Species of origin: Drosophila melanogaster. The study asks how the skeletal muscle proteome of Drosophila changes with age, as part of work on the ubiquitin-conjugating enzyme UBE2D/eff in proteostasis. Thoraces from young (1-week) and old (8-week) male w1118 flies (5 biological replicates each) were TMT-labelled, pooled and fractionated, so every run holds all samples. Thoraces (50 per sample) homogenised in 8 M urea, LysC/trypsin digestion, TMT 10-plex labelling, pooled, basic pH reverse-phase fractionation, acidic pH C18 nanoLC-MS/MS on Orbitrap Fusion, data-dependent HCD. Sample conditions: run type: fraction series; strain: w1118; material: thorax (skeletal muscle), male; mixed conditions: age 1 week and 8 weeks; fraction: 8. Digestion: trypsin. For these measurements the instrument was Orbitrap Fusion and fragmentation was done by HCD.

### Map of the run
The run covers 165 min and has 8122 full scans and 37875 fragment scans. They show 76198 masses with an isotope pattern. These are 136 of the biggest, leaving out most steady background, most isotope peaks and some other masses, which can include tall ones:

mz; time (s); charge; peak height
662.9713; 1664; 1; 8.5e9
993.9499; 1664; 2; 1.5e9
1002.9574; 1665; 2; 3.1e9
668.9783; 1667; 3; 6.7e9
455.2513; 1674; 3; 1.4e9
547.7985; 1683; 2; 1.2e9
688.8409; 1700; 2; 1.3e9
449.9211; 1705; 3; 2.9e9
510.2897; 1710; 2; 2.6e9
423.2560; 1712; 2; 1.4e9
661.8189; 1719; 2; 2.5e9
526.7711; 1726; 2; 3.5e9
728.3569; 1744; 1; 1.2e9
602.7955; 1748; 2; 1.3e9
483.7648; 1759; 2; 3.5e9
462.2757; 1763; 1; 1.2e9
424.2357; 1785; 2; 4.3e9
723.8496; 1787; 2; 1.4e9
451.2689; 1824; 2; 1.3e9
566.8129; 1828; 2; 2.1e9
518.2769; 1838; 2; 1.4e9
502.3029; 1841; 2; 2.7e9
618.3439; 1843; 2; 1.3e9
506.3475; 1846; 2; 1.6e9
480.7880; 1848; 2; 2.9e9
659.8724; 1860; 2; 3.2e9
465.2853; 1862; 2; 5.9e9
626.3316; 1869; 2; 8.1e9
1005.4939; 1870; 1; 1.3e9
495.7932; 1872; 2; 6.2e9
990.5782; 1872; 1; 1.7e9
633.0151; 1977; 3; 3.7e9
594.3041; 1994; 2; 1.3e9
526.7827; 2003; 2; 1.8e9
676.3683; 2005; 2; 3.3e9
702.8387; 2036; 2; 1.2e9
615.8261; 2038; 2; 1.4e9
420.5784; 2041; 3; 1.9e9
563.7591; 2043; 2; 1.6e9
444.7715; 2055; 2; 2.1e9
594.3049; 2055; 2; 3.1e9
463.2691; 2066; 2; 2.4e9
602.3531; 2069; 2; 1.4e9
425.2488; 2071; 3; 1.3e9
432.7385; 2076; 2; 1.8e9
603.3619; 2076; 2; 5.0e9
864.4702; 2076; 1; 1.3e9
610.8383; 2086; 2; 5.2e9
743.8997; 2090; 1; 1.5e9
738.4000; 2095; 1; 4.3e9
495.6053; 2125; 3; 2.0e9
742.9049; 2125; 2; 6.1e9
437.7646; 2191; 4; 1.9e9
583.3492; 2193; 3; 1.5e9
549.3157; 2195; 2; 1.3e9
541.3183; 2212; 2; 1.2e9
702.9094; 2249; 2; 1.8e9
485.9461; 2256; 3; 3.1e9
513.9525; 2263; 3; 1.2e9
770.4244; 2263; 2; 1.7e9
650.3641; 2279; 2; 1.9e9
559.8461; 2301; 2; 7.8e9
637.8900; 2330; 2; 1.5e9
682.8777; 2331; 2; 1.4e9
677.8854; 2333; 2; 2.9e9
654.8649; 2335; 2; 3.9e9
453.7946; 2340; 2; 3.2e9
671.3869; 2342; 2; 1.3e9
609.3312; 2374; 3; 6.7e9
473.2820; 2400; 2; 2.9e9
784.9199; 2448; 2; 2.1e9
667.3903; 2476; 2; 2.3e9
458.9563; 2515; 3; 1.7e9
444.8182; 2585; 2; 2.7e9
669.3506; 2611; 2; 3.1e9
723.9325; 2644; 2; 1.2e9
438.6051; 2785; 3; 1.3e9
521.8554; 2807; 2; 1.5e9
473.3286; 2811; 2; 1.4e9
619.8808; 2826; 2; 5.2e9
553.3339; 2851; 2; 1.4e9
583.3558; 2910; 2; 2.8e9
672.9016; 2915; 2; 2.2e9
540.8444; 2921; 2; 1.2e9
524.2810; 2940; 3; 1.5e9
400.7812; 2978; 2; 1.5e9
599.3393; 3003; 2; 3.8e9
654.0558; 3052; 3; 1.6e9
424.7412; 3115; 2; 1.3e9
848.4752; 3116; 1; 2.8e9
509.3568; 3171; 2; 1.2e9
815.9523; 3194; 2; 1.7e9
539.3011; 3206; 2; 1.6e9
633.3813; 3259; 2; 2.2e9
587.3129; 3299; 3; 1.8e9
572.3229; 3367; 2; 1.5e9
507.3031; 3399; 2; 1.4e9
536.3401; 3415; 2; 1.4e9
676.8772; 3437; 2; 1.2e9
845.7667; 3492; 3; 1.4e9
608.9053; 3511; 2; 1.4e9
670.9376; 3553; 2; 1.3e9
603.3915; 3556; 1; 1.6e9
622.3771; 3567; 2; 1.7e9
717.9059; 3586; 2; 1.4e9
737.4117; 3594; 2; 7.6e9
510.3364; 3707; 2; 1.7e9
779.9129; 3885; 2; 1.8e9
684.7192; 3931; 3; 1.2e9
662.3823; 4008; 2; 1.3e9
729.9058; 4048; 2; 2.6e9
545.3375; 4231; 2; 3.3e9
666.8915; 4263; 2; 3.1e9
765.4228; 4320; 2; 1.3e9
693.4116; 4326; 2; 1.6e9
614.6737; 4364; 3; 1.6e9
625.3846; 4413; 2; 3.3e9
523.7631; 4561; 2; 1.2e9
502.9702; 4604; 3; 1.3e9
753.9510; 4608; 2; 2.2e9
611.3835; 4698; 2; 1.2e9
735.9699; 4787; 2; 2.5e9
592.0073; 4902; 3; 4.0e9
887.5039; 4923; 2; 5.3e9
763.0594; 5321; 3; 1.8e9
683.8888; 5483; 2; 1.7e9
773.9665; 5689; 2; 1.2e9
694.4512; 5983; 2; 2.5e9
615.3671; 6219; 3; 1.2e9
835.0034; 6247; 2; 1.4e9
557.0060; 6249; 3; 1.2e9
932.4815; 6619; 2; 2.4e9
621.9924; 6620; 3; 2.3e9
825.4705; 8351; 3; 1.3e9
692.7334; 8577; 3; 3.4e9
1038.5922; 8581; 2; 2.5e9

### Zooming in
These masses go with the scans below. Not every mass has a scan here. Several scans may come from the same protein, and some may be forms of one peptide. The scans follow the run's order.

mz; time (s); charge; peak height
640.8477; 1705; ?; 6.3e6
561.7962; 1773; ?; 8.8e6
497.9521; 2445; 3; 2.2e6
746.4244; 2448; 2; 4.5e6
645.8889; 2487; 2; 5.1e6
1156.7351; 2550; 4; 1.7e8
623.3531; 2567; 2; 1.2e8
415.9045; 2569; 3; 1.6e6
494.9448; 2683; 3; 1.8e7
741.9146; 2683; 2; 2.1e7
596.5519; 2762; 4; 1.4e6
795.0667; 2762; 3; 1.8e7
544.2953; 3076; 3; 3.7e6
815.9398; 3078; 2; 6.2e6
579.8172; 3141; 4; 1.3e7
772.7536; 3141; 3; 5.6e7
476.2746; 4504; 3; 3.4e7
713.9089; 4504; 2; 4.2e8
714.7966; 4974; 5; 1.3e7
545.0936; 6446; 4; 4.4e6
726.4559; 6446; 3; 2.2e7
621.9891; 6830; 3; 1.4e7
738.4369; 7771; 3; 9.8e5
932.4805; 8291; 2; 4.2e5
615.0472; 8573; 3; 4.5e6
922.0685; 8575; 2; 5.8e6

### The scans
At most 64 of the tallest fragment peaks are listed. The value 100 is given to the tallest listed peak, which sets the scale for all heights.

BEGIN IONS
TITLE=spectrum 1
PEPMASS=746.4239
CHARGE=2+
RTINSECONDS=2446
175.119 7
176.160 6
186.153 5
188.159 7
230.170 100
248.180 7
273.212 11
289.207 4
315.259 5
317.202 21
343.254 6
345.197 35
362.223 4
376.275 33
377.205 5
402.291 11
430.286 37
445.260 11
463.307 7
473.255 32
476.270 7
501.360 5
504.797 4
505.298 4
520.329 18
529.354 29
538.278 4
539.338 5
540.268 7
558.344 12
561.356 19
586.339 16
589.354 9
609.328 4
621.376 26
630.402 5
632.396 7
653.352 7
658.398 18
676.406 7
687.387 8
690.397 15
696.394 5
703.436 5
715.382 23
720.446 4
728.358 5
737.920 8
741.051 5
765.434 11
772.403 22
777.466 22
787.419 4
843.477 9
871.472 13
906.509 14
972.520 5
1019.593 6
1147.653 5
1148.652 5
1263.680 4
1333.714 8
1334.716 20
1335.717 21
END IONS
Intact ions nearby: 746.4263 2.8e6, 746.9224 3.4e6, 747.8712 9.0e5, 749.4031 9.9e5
Fragment ions: [(376.275, "y1 +K(tmt)"), (463.307, "y2 +S"), (520.329, "y3 +G"), (621.376, "y4 +T"), (720.446, "y5 +V"), (777.466, "y6 +G"), (906.509, "y7 +E"), (1019.593, "y8 +L"), (1147.653, "y9 +Q"), (345.197, "b1 +(tmt)-D"), (473.255, "b2 +Q"), (586.339, "b3 +L"), (715.382, "b4 +E"), (772.403, "b5 +G"), (871.472, "b6 +V"), (972.520, "b7 +T"), (317.202, "a1"), (445.260, "a2"), (558.344, "a3"), (687.387, "a4"), (843.477, "a6"), (230.170, "intact tag"), (1148.652, "y9 13C")]
Assignment: (tmt)-DQLEGVTGSK(tmt)
Match confidence: 99%
Runners-up: none in contention
Protein: ubiquitinyl hydrolase 1 (Usp10, Q9W0L7)

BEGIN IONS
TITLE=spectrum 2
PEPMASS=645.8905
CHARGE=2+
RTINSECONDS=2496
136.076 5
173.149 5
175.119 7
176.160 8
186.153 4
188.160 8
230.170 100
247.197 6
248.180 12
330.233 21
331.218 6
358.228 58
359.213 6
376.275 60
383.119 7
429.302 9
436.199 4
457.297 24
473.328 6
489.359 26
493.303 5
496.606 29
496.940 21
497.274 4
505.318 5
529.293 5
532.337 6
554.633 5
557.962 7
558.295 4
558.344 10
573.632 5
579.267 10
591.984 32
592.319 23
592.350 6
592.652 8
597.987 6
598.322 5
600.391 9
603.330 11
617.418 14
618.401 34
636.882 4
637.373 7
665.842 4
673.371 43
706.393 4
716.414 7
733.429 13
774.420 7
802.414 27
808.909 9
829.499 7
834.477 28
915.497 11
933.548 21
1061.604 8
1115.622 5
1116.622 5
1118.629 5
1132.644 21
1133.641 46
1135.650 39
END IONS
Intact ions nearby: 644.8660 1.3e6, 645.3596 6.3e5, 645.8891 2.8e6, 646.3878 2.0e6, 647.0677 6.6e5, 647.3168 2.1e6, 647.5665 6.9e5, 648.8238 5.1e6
Fragment ions: [(376.275, "y1 +K(tmt)"), (489.359, "y2 +L"), (618.401, "y3 +E"), (733.429, "y4 +D"), (834.477, "y5 +T"), (933.548, "y6 +V"), (358.228, "b1 +(tmt)-Q"), (457.297, "b2 +V"), (558.344, "b3 +T"), (673.371, "b4 +D"), (802.414, "b5 +E"), (915.497, "b6 +L"), (600.391, "y3-H2O"), (330.233, "a1"), (429.302, "a2"), (774.420, "a5"), (636.882, "precursor-H2O^2"), (637.373, "precursor-NH3^2"), (230.170, "intact tag")]
Assignment: (tmt)-QVTDELK(tmt)
Match confidence: 90%
Runners-up: none in contention
Protein: Peroxisomal biogenesis factor 3 (Pex3, Q9VUL8)

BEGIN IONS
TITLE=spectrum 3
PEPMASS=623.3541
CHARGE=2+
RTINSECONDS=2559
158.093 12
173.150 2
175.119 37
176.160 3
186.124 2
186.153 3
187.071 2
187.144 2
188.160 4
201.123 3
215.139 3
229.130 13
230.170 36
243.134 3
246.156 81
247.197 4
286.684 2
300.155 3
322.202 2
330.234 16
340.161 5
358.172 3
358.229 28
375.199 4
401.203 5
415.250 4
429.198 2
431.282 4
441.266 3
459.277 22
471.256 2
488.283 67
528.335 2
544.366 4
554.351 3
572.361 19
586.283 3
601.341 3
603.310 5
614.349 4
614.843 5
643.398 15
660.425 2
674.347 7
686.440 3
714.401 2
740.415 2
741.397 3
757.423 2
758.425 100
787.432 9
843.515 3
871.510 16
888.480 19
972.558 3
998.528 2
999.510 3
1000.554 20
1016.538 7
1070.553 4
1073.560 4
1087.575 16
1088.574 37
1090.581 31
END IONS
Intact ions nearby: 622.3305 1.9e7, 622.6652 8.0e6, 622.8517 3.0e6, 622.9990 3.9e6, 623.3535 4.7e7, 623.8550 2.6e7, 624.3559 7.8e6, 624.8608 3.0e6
Fragment ions: [(175.119, "y1 +R"), (246.156, "y2 +A"), (375.199, "y3 +E"), (488.283, "y4 +I"), (603.310, "y5 +D"), (674.347, "y6 +A"), (787.432, "y7 +L"), (888.480, "y8 +T"), (358.229, "b1 +(tmt)-Q"), (459.277, "b2 +T"), (572.361, "b3 +L"), (643.398, "b4 +A"), (758.425, "b5 +D"), (871.510, "b6 +I"), (1000.554, "b7 +E"), (158.093, "y1-NH3"), (229.130, "y2-NH3"), (358.172, "y3-NH3"), (471.256, "y4-NH3"), (586.283, "y5-NH3"), (441.266, "b2-H2O"), (554.351, "b3-H2O"), (740.415, "b5-H2O"), (741.397, "b5-NH3"), (330.234, "a1"), (431.282, "a2"), (544.366, "a3"), (843.515, "a6"), (972.558, "a7"), (614.349, "precursor-H2O^2"), (614.843, "precursor-NH3^2"), (187.071, "int AD"), (187.144, "int TL-CO"), (215.139, "int TL"), (243.134, "int IE"), (300.155, "int LAD"), (401.203, "int TLAD"), (429.198, "int ADIE"), (230.170, "intact tag")]
Assignment: (tmt)-QTLADIEAR
Match confidence: 99%
Runners-up: none in contention
Protein: Syntaxin-1A (Syx1A, Q24547)

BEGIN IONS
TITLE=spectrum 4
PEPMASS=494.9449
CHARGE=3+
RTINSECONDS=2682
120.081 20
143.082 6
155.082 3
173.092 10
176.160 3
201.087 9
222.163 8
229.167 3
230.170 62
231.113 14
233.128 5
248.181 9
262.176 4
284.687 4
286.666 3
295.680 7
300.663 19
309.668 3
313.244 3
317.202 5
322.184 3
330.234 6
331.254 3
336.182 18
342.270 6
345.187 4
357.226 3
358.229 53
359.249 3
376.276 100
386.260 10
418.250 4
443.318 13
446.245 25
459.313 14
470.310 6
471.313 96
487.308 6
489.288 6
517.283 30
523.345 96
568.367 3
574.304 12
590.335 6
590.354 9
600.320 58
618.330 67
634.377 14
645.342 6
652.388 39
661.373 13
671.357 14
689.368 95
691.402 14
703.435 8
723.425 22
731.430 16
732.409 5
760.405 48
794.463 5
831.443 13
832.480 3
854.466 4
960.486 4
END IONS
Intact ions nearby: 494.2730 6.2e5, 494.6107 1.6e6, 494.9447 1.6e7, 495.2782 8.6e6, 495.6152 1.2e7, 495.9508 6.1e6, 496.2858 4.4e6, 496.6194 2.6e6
Fragment ions: [(376.276, "y1 +K(tmt)"), (523.345, "y2 +F"), (262.176, "y2^2"), (652.388, "y3 +E"), (723.425, "y4 +A"), (794.463, "y5 +A"), (317.202, "b1 +(tmt)-S"), (446.245, "b2 +E"), (517.283, "b3 +A"), (618.330, "b4 +T"), (689.368, "b5 +A"), (760.405, "b6 +A"), (831.443, "b7 +A"), (960.486, "b8 +E"), (359.249, "y1-NH3"), (634.377, "y3-H2O"), (600.320, "b4-H2O"), (671.357, "b5-H2O"), (418.250, "a2"), (489.288, "a3"), (590.335, "a4"), (661.373, "a5"), (732.409, "a6"), (143.082, "int AA"), (155.082, "int AT-H2O"), (173.092, "int AT"), (201.087, "int EA"), (120.081, "F immonium"), (230.170, "intact tag")]
Assignment: (tmt)-SEATAAAEFK(tmt)
Match confidence: 99%
Runners-up: none in contention
Protein: Phosphoenolpyruvate carboxykinase [GTP] (Pepck2, Q7JXB5)

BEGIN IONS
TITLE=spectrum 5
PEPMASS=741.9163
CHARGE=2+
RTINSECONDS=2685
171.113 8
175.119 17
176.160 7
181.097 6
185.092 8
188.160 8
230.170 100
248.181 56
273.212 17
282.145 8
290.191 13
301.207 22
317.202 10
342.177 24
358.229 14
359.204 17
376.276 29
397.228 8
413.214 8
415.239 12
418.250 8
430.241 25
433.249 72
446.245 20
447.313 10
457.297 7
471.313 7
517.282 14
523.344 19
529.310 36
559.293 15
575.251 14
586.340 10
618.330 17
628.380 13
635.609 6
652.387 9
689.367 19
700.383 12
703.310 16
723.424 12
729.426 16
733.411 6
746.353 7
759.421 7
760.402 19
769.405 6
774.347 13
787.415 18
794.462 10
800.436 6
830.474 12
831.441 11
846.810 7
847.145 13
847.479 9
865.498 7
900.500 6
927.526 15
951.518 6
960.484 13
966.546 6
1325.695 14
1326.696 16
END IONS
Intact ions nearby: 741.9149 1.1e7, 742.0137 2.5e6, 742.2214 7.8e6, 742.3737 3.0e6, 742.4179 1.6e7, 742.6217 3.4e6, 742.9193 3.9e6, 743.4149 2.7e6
The same neutral mass as scan 4, in a different charge state and at about the same time. Shared peaks include that scan's b6, b7, b8, y1, y2, y3, y4 and y5.
Fragment ions: [(376.276, "y1 +K(tmt)"), (523.344, "y2 +F"), (652.387, "y3 +E"), (723.424, "y4 +A"), (794.462, "y5 +A"), (865.498, "y6 +A"), (433.249, "y6^2"), (966.546, "y7 +T"), (317.202, "b1 +(tmt)-S"), (446.245, "b2 +E"), (517.282, "b3 +A"), (618.330, "b4 +T"), (689.367, "b5 +A"), (760.402, "b6 +A"), (831.441, "b7 +A"), (960.484, "b8 +E"), (418.250, "a2"), (230.170, "intact tag")]
Assignment: (tmt)-SEATAAAEFK(tmt)
Match confidence: 99%
Runners-up: none in contention
Protein: Phosphoenolpyruvate carboxykinase [GTP] (Pepck2, Q7JXB5)

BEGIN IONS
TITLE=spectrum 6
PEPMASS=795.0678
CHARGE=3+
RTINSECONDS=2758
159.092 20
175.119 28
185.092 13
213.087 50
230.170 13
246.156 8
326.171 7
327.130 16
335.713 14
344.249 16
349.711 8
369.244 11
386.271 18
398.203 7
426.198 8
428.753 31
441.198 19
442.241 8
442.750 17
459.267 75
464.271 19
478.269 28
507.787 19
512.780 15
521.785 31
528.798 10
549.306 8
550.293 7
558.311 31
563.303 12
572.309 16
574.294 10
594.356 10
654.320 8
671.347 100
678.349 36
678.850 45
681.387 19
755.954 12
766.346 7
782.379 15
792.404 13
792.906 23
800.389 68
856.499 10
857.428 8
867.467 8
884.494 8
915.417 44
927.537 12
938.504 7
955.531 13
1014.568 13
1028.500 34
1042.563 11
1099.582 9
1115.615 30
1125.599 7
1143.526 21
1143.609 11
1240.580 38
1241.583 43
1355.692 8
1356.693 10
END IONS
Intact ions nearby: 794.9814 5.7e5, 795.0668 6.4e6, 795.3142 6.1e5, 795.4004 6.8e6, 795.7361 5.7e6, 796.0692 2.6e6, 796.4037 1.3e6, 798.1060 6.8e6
Fragment ions: [(175.119, "y1 +R"), (246.156, "y2 +A"), (459.267, "y4 +NV"), (574.294, "y5 +D"), (671.347, "y6 +P"), (800.389, "y7 +E"), (915.417, "y8 +D"), (1028.500, "y9 +I"), (1143.526, "y10 +D"), (1240.580, "y11 +P"), (386.271, "b1 +(tmt)-R"), (349.711, "b4^2 +PQS"), (884.494, "b5 +W"), (442.750, "b5^2"), (955.531, "b6 +A"), (478.269, "b6^2"), (1042.563, "b7 +S"), (521.785, "b7^2"), (1143.609, "b8 +T"), (572.309, "b8^2"), (1355.692, "b10 +PD"), (678.349, "b10^2"), (792.404, "b12^2 +ID"), (442.241, "y4-NH3"), (654.320, "y6-NH3"), (782.379, "y7-H2O"), (594.356, "b3-NH3"), (681.387, "b4-NH3"), (867.467, "b5-NH3"), (938.504, "b6-NH3"), (512.780, "b7-H2O^2"), (1125.599, "b8-H2O"), (563.303, "b8-H2O^2"), (856.499, "a5"), (927.537, "a6"), (1014.568, "a7"), (1115.615, "a8"), (185.092, "int PD-CO"), (213.087, "int PD"), (326.171, "int PDI"), (327.130, "int PDN"), (426.198, "int PDNV"), (441.198, "int PDID"), (159.092, "W immonium"), (230.170, "intact tag"), (678.850, "b10^2 13C"), (792.906, "b12^2 13C"), (1241.583, "y11 13C"), (1356.693, "b10 13C")]
Assignment: (tmt)-RPQSWASTPDIDEPDNVAR
Match confidence: 99%
Runners-up: none in contention
Protein: Uncharacterized protein, isoform D (Dmel\CG18304, M9PCE3)

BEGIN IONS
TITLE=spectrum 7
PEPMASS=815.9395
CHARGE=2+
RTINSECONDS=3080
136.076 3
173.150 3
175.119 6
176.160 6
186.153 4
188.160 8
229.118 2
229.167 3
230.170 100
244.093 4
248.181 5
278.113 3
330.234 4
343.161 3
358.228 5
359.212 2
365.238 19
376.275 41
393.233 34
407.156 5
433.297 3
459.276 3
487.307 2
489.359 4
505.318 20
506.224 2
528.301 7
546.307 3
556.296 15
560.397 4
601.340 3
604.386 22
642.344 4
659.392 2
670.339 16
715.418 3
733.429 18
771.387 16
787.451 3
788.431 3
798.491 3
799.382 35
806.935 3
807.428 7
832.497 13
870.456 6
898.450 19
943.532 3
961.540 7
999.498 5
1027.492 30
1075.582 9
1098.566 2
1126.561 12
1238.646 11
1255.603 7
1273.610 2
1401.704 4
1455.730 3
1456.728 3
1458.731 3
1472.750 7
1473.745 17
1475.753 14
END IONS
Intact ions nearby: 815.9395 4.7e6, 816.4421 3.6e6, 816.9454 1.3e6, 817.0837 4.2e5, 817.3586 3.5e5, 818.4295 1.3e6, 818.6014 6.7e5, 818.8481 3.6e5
Fragment ions: [(376.275, "y1 +K(tmt)"), (505.318, "y2 +E"), (604.386, "y3 +V"), (733.429, "y4 +E"), (832.497, "y5 +V"), (961.540, "y6 +E"), (1075.582, "y7 +N"), (1238.646, "y8 +Y"), (393.233, "b1 +(tmt)-Y"), (556.296, "b2 +Y"), (670.339, "b3 +N"), (799.382, "b4 +E"), (898.450, "b5 +V"), (1027.492, "b6 +E"), (1126.561, "b7 +V"), (1255.603, "b8 +E"), (487.307, "y2-H2O"), (715.418, "y4-H2O"), (943.532, "y6-H2O"), (365.238, "a1"), (528.301, "a2"), (642.344, "a3"), (771.387, "a4"), (870.456, "a5"), (999.498, "a6"), (1098.566, "a7"), (806.935, "precursor-H2O^2"), (807.428, "precursor-NH3^2"), (229.118, "int EV"), (244.093, "int NE"), (278.113, "int YN"), (343.161, "int NEV"), (407.156, "int YNE"), (506.224, "int YNEV"), (136.076, "Y immonium"), (230.170, "intact tag")]
Assignment: (tmt)-YYNEVEVEK(tmt)
Match confidence: 99%
Runners-up: none in contention
Protein: DNA topoisomerase 1 (Top1, P30189)

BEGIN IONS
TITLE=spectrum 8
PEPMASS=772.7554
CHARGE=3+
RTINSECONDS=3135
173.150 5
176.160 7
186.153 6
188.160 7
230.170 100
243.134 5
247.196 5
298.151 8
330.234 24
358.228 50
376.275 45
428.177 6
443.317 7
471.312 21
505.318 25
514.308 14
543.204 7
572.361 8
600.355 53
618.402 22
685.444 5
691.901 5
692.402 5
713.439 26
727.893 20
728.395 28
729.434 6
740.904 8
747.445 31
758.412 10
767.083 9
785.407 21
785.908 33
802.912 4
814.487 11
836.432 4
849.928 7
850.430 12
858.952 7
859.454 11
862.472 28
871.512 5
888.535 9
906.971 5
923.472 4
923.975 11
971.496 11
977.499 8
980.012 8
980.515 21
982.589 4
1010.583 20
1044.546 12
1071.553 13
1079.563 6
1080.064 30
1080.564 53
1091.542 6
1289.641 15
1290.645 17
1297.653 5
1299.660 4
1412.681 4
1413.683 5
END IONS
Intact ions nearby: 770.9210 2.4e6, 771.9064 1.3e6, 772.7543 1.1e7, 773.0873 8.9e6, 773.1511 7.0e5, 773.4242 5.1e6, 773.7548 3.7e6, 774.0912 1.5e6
Fragment ions: [(376.275, "y1 +K(tmt)"), (505.318, "y2 +E"), (618.402, "y3 +L"), (747.445, "y4 +E"), (862.472, "y5 +D"), (977.499, "y6 +D"), (1091.542, "y7 +N"), (1289.641, "y9 +PT"), (858.952, "y13^2"), (923.472, "y14^2 +E"), (980.012, "y15^2 +L"), (358.228, "b1 +(tmt)-Q"), (471.312, "b2 +L"), (600.355, "b3 +E"), (713.439, "b4 +I"), (814.487, "b5 +T"), (871.512, "b6 +G"), (514.308, "b7^2 +R"), (727.893, "b11^2"), (785.407, "b12^2 +D"), (849.928, "b13^2 +E"), (729.434, "y4-H2O"), (971.496, "y15-NH3^2"), (1010.583, "b7-NH3"), (330.234, "a1"), (443.317, "a2"), (572.361, "a3"), (685.444, "a4"), (767.083, "precursor-NH3^3"), (243.134, "int LE"), (428.177, "int PTND"), (543.204, "int PTNDD"), (230.170, "intact tag"), (728.395, "b11^2 13C"), (785.908, "b12^2 13C"), (850.430, "b13^2 13C"), (859.454, "y13^2 13C"), (1290.645, "y9 13C")]
Assignment: (tmt)-QLEITGRPTNDDELEK(tmt)
Match confidence: 99%
Runners-up: none in contention
Protein: Syntaxin-1A (Syx1A, Q24547)

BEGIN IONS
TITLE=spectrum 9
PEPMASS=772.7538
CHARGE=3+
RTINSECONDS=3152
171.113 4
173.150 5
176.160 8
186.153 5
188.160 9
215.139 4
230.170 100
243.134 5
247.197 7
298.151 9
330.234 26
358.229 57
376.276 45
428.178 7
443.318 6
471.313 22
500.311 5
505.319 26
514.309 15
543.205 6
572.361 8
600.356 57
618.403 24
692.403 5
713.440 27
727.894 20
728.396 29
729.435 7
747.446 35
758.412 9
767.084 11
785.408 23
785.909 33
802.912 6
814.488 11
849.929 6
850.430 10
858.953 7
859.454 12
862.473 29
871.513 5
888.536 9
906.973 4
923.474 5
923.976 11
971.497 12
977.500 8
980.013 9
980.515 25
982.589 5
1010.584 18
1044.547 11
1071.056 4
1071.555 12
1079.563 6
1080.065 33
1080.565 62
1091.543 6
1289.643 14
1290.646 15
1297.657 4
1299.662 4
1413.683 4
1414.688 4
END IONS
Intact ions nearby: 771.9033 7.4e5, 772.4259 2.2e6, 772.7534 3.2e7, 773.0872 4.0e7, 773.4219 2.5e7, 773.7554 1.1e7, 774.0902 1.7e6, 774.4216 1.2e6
The same precursor as scan 8 and at about the same time. The peaks in common include that scan's y4, y5, y6, y7, y9, y13^2, y14^2 and y15^2.
Fragment ions: [(376.276, "y1 +K(tmt)"), (505.319, "y2 +E"), (618.403, "y3 +L"), (747.446, "y4 +E"), (862.473, "y5 +D"), (977.500, "y6 +D"), (1091.543, "y7 +N"), (1289.643, "y9 +PT"), (858.953, "y13^2"), (923.474, "y14^2 +E"), (980.013, "y15^2 +L"), (358.229, "b1 +(tmt)-Q"), (471.313, "b2 +L"), (600.356, "b3 +E"), (713.440, "b4 +I"), (814.488, "b5 +T"), (871.513, "b6 +G"), (514.309, "b7^2 +R"), (727.894, "b11^2"), (785.408, "b12^2 +D"), (849.929, "b13^2 +E"), (729.435, "y4-H2O"), (971.497, "y15-NH3^2"), (1010.584, "b7-NH3"), (330.234, "a1"), (443.318, "a2"), (572.361, "a3"), (767.084, "precursor-NH3^3"), (215.139, "int IT"), (243.134, "int LE"), (428.178, "int PTND"), (543.205, "int PTNDD"), (230.170, "intact tag"), (728.396, "b11^2 13C"), (785.909, "b12^2 13C"), (850.430, "b13^2 13C"), (859.454, "y13^2 13C"), (923.976, "y14^2 13C"), (1290.646, "y9 13C")]
Assignment: (tmt)-QLEITGRPTNDDELEK(tmt)
Match confidence: 99%
Runners-up: none in contention
Protein: Syntaxin-1A (Syx1A, Q24547)

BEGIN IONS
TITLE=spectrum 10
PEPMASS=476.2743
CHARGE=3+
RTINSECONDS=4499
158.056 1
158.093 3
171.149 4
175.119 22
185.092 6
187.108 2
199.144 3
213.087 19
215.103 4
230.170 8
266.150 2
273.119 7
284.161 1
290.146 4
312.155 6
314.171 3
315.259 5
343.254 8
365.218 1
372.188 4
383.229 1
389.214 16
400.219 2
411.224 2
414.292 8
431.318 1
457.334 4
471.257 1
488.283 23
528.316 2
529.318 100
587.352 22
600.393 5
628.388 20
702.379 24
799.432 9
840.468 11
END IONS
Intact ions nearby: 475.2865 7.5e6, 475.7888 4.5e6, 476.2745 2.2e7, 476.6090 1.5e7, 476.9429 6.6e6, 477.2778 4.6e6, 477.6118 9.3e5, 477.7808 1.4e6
Fragment ions: [(175.119, "y1 +R"), (290.146, "y2 +D"), (389.214, "y3 +V"), (488.283, "y4 +V"), (587.352, "y5 +V"), (702.379, "y6 +D"), (799.432, "y7 +P"), (400.219, "y7^2"), (343.254, "b1 +(tmt)-I"), (414.292, "b2 +A"), (529.318, "b3 +D"), (628.388, "b4 +V"), (840.468, "b6 +PD"), (158.093, "y1-NH3"), (273.119, "y2-NH3"), (372.188, "y3-NH3"), (471.257, "y4-NH3"), (315.259, "a1"), (600.393, "a4"), (171.149, "int VV-CO"), (185.092, "int PD-CO"), (187.108, "int DV-CO"), (199.144, "int VV"), (213.087, "int PD"), (215.103, "int DV"), (312.155, "int DVP"), (314.171, "int DVV"), (411.224, "int VPDV"), (230.170, "intact tag")]
Assignment: (tmt)-IADVPDVVVDR
Match confidence: 99%
Runners-up: none in contention
Protein: Isoform A of Calcium-transporting ATPase sarcoplasmic/endoplasmic reticulum type (SERCA, P22700-2)

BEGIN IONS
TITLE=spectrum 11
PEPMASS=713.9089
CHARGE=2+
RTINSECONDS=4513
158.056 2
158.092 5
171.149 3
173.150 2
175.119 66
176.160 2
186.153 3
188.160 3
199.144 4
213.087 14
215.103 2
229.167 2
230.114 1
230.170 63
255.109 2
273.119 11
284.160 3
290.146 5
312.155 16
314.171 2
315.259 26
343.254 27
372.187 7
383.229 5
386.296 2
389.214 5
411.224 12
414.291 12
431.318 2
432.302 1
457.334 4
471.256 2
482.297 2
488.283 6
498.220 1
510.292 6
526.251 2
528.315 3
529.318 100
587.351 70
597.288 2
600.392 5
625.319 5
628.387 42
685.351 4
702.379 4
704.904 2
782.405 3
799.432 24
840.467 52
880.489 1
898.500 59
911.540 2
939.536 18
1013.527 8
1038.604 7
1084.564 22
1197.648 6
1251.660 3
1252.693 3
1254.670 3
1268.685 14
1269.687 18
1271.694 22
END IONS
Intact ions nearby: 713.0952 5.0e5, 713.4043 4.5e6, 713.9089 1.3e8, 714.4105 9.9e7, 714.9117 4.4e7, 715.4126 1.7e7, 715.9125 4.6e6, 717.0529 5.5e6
Same neutral mass as scan 10, at another charge and at about the same time. The peaks in common include scan 10's b6, y1, y2, y3, y4, y5, y6 and y7.
Fragment ions: [(175.119, "y1 +R"), (290.146, "y2 +D"), (389.214, "y3 +V"), (488.283, "y4 +V"), (587.351, "y5 +V"), (702.379, "y6 +D"), (799.432, "y7 +P"), (898.500, "y8 +V"), (1013.527, "y9 +D"), (1084.564, "y10 +A"), (343.254, "b1 +(tmt)-I"), (414.291, "b2 +A"), (529.318, "b3 +D"), (628.387, "b4 +V"), (840.467, "b6 +PD"), (939.536, "b7 +V"), (1038.604, "b8 +V"), (1252.693, "b10 +VD"), (158.092, "y1-NH3"), (273.119, "y2-NH3"), (372.187, "y3-NH3"), (471.256, "y4-NH3"), (685.351, "y6-NH3"), (782.405, "y7-NH3"), (880.489, "y8-H2O"), (315.259, "a1"), (386.296, "a2"), (600.392, "a4"), (911.540, "a7"), (704.904, "precursor-H2O^2"), (171.149, "int VV-CO"), (199.144, "int VV"), (213.087, "int PD"), (215.103, "int DV"), (312.155, "int DVP"), (314.171, "int DVV"), (411.224, "int VPDV"), (510.292, "int PDVVV"), (625.319, "int PDVVVD"), (230.170, "intact tag")]
Assignment: (tmt)-IADVPDVVVDR
Match confidence: 99%
Runners-up: none in contention
Protein: Isoform A of Calcium-transporting ATPase sarcoplasmic/endoplasmic reticulum type (SERCA, P22700-2)

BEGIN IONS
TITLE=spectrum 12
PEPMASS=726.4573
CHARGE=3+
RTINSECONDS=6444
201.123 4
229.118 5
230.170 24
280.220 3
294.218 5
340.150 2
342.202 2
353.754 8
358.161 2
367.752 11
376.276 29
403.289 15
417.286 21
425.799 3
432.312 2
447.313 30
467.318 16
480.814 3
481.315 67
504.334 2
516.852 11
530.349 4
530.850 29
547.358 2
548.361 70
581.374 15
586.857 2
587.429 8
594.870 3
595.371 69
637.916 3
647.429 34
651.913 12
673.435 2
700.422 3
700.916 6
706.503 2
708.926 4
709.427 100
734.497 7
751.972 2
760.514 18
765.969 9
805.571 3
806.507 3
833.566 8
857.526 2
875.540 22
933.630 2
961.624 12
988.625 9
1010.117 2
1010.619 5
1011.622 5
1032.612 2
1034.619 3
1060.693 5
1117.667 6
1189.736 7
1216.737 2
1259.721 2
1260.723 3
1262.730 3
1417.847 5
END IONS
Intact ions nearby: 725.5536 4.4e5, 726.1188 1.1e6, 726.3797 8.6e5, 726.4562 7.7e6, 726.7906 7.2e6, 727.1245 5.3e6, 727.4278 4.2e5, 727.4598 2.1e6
Fragment ions: [(376.276, "y1 +K(tmt)"), (447.313, "y2 +A"), (548.361, "y3 +T"), (647.429, "y4 +V"), (760.514, "y5 +L"), (875.540, "y6 +D"), (988.625, "y7 +I"), (1117.667, "y8 +E"), (1216.737, "y9 +V"), (587.429, "b1 +(tmt)-K(tmt)"), (294.218, "b1^2"), (734.497, "b2 +F"), (367.752, "b2^2"), (833.566, "b3 +V"), (417.286, "b3^2"), (961.624, "b4 +Q"), (481.315, "b4^2"), (1060.693, "b5 +V"), (530.850, "b5^2"), (1189.736, "b6 +E"), (595.371, "b6^2"), (651.913, "b7^2 +I"), (1417.847, "b8 +D"), (709.427, "b8^2"), (765.969, "b9^2 +L"), (530.349, "y3-H2O"), (857.526, "y6-H2O"), (586.857, "b6-NH3^2"), (700.422, "b8-H2O^2"), (700.916, "b8-NH3^2"), (706.503, "a2"), (805.571, "a3"), (933.630, "a4"), (201.123, "int VT"), (229.118, "int VE"), (340.150, "int EID-H2O"), (342.202, "int VEI"), (358.161, "int EID"), (230.170, "intact tag")]
Assignment: (tmt)-K(tmt)FVQVEIDLVTAK(tmt)
Match confidence: 99%
Runners-up: none in contention
Protein: Isoform Embryonic of Tropomyosin-2 (Tm2, P09491-2) (or a close relative)

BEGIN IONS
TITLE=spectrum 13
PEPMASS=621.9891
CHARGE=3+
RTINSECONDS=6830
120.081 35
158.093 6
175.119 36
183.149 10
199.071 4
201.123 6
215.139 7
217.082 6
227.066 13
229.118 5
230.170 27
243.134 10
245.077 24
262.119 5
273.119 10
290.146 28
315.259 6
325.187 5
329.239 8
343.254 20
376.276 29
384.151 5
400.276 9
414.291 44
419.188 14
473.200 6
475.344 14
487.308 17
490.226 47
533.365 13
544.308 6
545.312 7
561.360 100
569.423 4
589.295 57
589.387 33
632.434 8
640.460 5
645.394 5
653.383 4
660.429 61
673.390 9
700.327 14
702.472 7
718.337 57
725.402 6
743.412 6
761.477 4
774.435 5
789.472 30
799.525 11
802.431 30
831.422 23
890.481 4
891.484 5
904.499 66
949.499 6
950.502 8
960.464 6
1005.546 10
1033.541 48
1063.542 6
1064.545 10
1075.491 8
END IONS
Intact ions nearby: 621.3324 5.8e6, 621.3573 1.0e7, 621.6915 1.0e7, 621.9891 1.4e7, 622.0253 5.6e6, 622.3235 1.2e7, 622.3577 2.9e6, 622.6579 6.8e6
Fragment ions: [(175.119, "y1 +R"), (290.146, "y2 +D"), (419.188, "y3 +E"), (490.226, "y4 +A"), (589.295, "y5 +V"), (718.337, "y6 +E"), (831.422, "y7 +L"), (960.464, "y8 +E"), (1075.491, "y9 +D"), (343.254, "b1 +(tmt)-L"), (414.291, "b2 +A"), (561.360, "b3 +F"), (660.429, "b4 +V"), (789.472, "b5 +E"), (904.499, "b6 +D"), (1033.541, "b7 +E"), (158.093, "y1-NH3"), (273.119, "y2-NH3"), (473.200, "y4-NH3"), (700.327, "y6-H2O"), (315.259, "a1"), (533.365, "a3"), (632.434, "a4"), (761.477, "a5"), (1005.546, "a7"), (201.123, "int VE-CO"), (215.139, "int EL-CO"), (217.082, "int ED-CO"), (227.066, "int ED-H2O"), (229.118, "int VE"), (243.134, "int EL"), (245.077, "int ED"), (120.081, "F immonium"), (230.170, "intact tag")]
Assignment: (tmt)-LAFVEDELEVAEDR
Match confidence: 99%
Runners-up: none in contention
Protein: Isoform Embryonic of Tropomyosin-2 (Tm2, P09491-2) (or a close relative)

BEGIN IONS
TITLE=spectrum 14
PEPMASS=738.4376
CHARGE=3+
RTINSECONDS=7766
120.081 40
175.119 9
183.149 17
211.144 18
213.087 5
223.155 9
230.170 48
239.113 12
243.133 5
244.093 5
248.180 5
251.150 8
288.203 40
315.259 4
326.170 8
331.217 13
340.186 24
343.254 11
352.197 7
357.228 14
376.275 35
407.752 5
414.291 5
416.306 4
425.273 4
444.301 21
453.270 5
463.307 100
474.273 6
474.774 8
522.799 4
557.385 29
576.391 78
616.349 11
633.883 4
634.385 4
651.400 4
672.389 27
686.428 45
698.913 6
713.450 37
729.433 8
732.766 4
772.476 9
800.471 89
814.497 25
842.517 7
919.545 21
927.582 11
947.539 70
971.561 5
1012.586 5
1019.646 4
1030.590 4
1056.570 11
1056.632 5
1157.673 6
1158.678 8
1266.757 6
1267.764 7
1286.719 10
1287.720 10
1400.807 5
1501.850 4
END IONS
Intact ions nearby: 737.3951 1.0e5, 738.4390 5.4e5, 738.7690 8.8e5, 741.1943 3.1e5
Fragment ions: [(376.275, "y1 +K(tmt)"), (463.307, "y2 +S"), (576.391, "y3 +L"), (713.450, "y4 +H"), (357.228, "y4^2"), (814.497, "y5 +T"), (407.752, "y5^2"), (927.582, "y6 +L"), (1056.632, "y7 +E"), (1266.757, "y9 +PL"), (633.883, "y9^2"), (331.217, "b1 +(tmt)-T"), (444.301, "b2 +L"), (557.385, "b3 +L"), (686.428, "b4 +E"), (800.471, "b5 +N"), (947.539, "b6 +F"), (1157.673, "b8 +PL"), (1286.719, "b9 +E"), (223.155, "y2-H2O^2"), (416.306, "a2"), (772.476, "a5"), (919.545, "a6"), (732.766, "precursor-NH3^3"), (183.149, "int PL-CO"), (211.144, "int PL"), (239.113, "int TH"), (243.133, "int LE"), (244.093, "int EN"), (251.150, "int HL"), (340.186, "int PLE"), (352.197, "int LTH"), (453.270, "int PLEL"), (120.081, "F immonium"), (230.170, "intact tag"), (634.385, "y9^2 13C"), (1267.764, "y9 13C"), (1287.720, "b9 13C")]
Assignment: (tmt)-TLLENFPLELTHLSK(tmt)
Match confidence: 99%
Runners-up: none in contention
Protein: Nucleoporin Nup188 (Nup188, A0A0B4K859)

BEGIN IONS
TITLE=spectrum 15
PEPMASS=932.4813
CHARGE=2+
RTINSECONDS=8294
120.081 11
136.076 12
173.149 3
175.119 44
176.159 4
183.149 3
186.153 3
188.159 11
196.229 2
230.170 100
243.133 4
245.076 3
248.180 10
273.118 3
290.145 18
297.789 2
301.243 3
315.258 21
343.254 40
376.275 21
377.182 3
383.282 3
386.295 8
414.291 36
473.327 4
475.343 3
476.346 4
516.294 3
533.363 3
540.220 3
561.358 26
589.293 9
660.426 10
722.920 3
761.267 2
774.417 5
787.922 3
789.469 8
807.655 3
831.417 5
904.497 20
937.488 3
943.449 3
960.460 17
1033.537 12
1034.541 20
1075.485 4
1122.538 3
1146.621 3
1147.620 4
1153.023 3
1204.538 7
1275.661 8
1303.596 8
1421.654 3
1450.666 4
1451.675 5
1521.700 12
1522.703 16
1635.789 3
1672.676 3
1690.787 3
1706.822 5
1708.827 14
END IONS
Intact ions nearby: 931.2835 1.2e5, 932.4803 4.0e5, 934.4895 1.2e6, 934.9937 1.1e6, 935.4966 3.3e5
The same neutral mass as scan 13, in a different charge state, but 24 min later. Recurring here: that scan's b6, b7, y1, y2, y5, y7, y8 and y9.
Fragment ions: [(175.119, "y1 +R"), (290.145, "y2 +D"), (589.293, "y5 +VAE"), (831.417, "y7 +LE"), (960.460, "y8 +E"), (1075.485, "y9 +D"), (1204.538, "y10 +E"), (1303.596, "y11 +V"), (1450.666, "y12 +F"), (1521.700, "y13 +A"), (343.254, "b1 +(tmt)-L"), (414.291, "b2 +A"), (561.358, "b3 +F"), (660.426, "b4 +V"), (789.469, "b5 +E"), (904.497, "b6 +D"), (1033.537, "b7 +E"), (1146.621, "b8 +L"), (1275.661, "b9 +E"), (273.118, "y2-NH3"), (315.258, "a1"), (386.295, "a2"), (533.363, "a3"), (243.133, "int EL"), (245.076, "int ED"), (120.081, "F immonium"), (230.170, "intact tag"), (1147.620, "b8 13C"), (1451.675, "y12 13C"), (1522.703, "y13 13C")]
Assignment: (tmt)-LAFVEDELEVAEDR
Match confidence: 99%
Runners-up: none in contention
Protein: Isoform Embryonic of Tropomyosin-2 (Tm2, P09491-2) (or a close relative)

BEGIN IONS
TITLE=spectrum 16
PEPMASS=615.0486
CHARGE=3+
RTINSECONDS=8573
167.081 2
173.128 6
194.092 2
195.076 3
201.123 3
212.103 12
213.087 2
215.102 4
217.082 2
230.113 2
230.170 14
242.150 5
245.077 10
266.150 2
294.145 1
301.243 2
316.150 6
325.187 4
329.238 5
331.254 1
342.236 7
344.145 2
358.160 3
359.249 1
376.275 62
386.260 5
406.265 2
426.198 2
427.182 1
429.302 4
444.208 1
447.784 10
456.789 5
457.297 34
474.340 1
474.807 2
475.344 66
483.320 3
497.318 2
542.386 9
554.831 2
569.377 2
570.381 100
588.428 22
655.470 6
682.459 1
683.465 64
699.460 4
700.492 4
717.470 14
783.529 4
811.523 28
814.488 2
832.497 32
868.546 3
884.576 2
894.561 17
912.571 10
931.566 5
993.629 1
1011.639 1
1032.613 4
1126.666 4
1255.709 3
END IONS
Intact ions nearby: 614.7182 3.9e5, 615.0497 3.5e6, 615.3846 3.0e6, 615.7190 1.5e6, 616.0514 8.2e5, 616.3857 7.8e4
Fragment ions: [(376.275, "y1 +K(tmt)"), (475.344, "y2 +V"), (588.428, "y3 +L"), (717.470, "y4 +E"), (832.497, "y5 +D"), (931.566, "y6 +V"), (1032.613, "y7 +T"), (329.238, "b1 +(tmt)-V"), (386.260, "b2 +G"), (457.297, "b3 +A"), (570.381, "b4 +L"), (683.465, "b5 +L"), (811.523, "b6 +Q"), (912.571, "b7 +T"), (1011.639, "b8 +V"), (1126.666, "b9 +D"), (1255.709, "b10 +E"), (359.249, "y1-NH3"), (699.460, "y4-H2O"), (814.488, "y5-H2O"), (894.561, "b7-H2O"), (993.629, "b8-H2O"), (301.243, "a1"), (429.302, "a3"), (542.386, "a4"), (655.470, "a5"), (783.529, "a6"), (884.576, "a7"), (173.128, "int TV-CO"), (201.123, "int TV"), (212.103, "int QT-H2O"), (215.102, "int VD"), (217.082, "int DE-CO"), (230.113, "int QT"), (242.150, "int LQ"), (245.077, "int DE"), (316.150, "int TVD"), (344.145, "int VDE"), (358.160, "int DEL"), (444.208, "int QTVD"), (230.170, "intact tag")]
Assignment: (tmt)-VGALLQTVDELVK(tmt)
Match confidence: 99%
Runners-up: none in contention
Protein: Uncharacterized protein, isoform D (Dmel\CG18304, M9PCE3)

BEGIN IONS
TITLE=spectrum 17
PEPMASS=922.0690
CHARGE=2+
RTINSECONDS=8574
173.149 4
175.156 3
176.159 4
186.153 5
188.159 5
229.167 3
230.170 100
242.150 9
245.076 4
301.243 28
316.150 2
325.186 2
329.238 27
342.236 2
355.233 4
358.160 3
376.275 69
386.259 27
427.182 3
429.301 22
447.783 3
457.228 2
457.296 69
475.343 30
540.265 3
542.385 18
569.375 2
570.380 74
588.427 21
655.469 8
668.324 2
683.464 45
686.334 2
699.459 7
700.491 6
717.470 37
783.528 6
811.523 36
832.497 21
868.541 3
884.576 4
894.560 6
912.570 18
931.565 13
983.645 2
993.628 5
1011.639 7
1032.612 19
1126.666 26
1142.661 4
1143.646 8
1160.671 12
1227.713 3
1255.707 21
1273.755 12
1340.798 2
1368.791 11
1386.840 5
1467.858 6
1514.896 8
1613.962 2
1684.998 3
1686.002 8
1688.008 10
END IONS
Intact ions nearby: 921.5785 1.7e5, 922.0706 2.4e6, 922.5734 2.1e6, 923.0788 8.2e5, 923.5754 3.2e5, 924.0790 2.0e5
The same neutral mass as scan 16, in a different charge state and at about the same time. The peaks in common include scan 16's b10, y1, y2, y3, y4, y5, y6 and y7.
Fragment ions: [(376.275, "y1 +K(tmt)"), (475.343, "y2 +V"), (588.427, "y3 +L"), (717.470, "y4 +E"), (832.497, "y5 +D"), (931.565, "y6 +V"), (1032.612, "y7 +T"), (1160.671, "y8 +Q"), (1273.755, "y9 +L"), (1386.840, "y10 +L"), (1514.896, "y12 +GA"), (329.238, "b1 +(tmt)-V"), (386.259, "b2 +G"), (457.296, "b3 +A"), (570.380, "b4 +L"), (683.464, "b5 +L"), (811.523, "b6 +Q"), (912.570, "b7 +T"), (1011.639, "b8 +V"), (1126.666, "b9 +D"), (1255.707, "b10 +E"), (1368.791, "b11 +L"), (1467.858, "b12 +V"), (699.459, "y4-H2O"), (1142.661, "y8-H2O"), (1143.646, "y8-NH3"), (894.560, "b7-H2O"), (993.628, "b8-H2O"), (301.243, "a1"), (429.301, "a3"), (542.385, "a4"), (655.469, "a5"), (783.528, "a6"), (884.576, "a7"), (983.645, "a8"), (1227.713, "a10"), (1340.798, "a11"), (242.150, "int LQ"), (245.076, "int DE"), (316.150, "int TVD"), (355.233, "int LLQ"), (358.160, "int DEL"), (457.228, "int VDEL"), (230.170, "intact tag")]
Assignment: (tmt)-VGALLQTVDELVK(tmt)
Match confidence: 99%
Runners-up: none in contention
Protein: Uncharacterized protein, isoform D (Dmel\CG18304, M9PCE3)

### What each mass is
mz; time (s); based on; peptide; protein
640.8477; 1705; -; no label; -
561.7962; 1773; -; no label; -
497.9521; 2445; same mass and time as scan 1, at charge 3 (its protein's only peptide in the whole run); (tmt)-DQLEGVTGSK(tmt); Usp10 (rests on one peptide)
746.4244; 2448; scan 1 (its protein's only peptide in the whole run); (tmt)-DQLEGVTGSK(tmt); Usp10 (rests on one peptide)
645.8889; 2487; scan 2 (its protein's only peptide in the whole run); (tmt)-QVTDELK(tmt); Pex3 (rests on one peptide)
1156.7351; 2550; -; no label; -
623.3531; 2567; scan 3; (tmt)-QTLADIEAR; Syx1A
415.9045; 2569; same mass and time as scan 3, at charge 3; (tmt)-QTLADIEAR; Syx1A
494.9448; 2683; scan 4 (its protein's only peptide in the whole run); (tmt)-SEATAAAEFK(tmt); Pepck2 (rests on one peptide)
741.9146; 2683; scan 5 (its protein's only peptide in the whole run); (tmt)-SEATAAAEFK(tmt); Pepck2 (rests on one peptide)
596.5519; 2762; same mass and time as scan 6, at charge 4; (tmt)-RPQSWASTPDIDEPDNVAR; Uncharacterized protein, isoform D (M9PCE3)
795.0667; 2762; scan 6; (tmt)-RPQSWASTPDIDEPDNVAR; Uncharacterized protein, isoform D (M9PCE3)
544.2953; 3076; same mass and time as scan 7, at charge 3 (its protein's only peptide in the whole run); (tmt)-YYNEVEVEK(tmt); Top1 (rests on one peptide)
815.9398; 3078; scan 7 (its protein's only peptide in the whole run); (tmt)-YYNEVEVEK(tmt); Top1 (rests on one peptide)
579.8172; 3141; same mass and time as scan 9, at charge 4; (tmt)-QLEITGRPTNDDELEK(tmt); Syx1A
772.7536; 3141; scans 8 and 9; (tmt)-QLEITGRPTNDDELEK(tmt); Syx1A
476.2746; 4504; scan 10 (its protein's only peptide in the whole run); (tmt)-IADVPDVVVDR; SERCA (rests on one peptide)
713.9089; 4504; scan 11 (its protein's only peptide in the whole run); (tmt)-IADVPDVVVDR; SERCA (rests on one peptide)
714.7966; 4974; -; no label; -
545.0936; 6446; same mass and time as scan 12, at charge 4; (tmt)-K(tmt)FVQVEIDLVTAK(tmt); Tm2 (or a close relative)
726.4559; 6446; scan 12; (tmt)-K(tmt)FVQVEIDLVTAK(tmt); Tm2 (or a close relative)
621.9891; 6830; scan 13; (tmt)-LAFVEDELEVAEDR; Tm2 (or a close relative)
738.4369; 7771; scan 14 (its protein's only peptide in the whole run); (tmt)-TLLENFPLELTHLSK(tmt); Nup188 (rests on one peptide)
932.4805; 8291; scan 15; (tmt)-LAFVEDELEVAEDR; Tm2 (or a close relative)
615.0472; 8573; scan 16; (tmt)-VGALLQTVDELVK(tmt); Uncharacterized protein, isoform D (M9PCE3)
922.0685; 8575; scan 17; (tmt)-VGALLQTVDELVK(tmt); Uncharacterized protein, isoform D (M9PCE3)

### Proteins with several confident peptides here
- Scans 3, 8 and 9: 2 peptides of Syntaxin-1A (Syx1A, Q24547). These scans cover residues 155-170 and 193-201 of its 291 residues.
- Scans 6, 16 and 17: 2 peptides of Uncharacterized protein, isoform D (Dmel\CG18304, M9PCE3). These scans cover residues 95-113 and 1574-1586 of its 1901 residues.
- Scans 12, 13 and 15: 2 peptides of Isoform Embryonic of Tropomyosin-2 (Tm2, P09491-2). These scans cover residues 49-61 and 169-182 of its 284 residues. Each could also come from a close relative.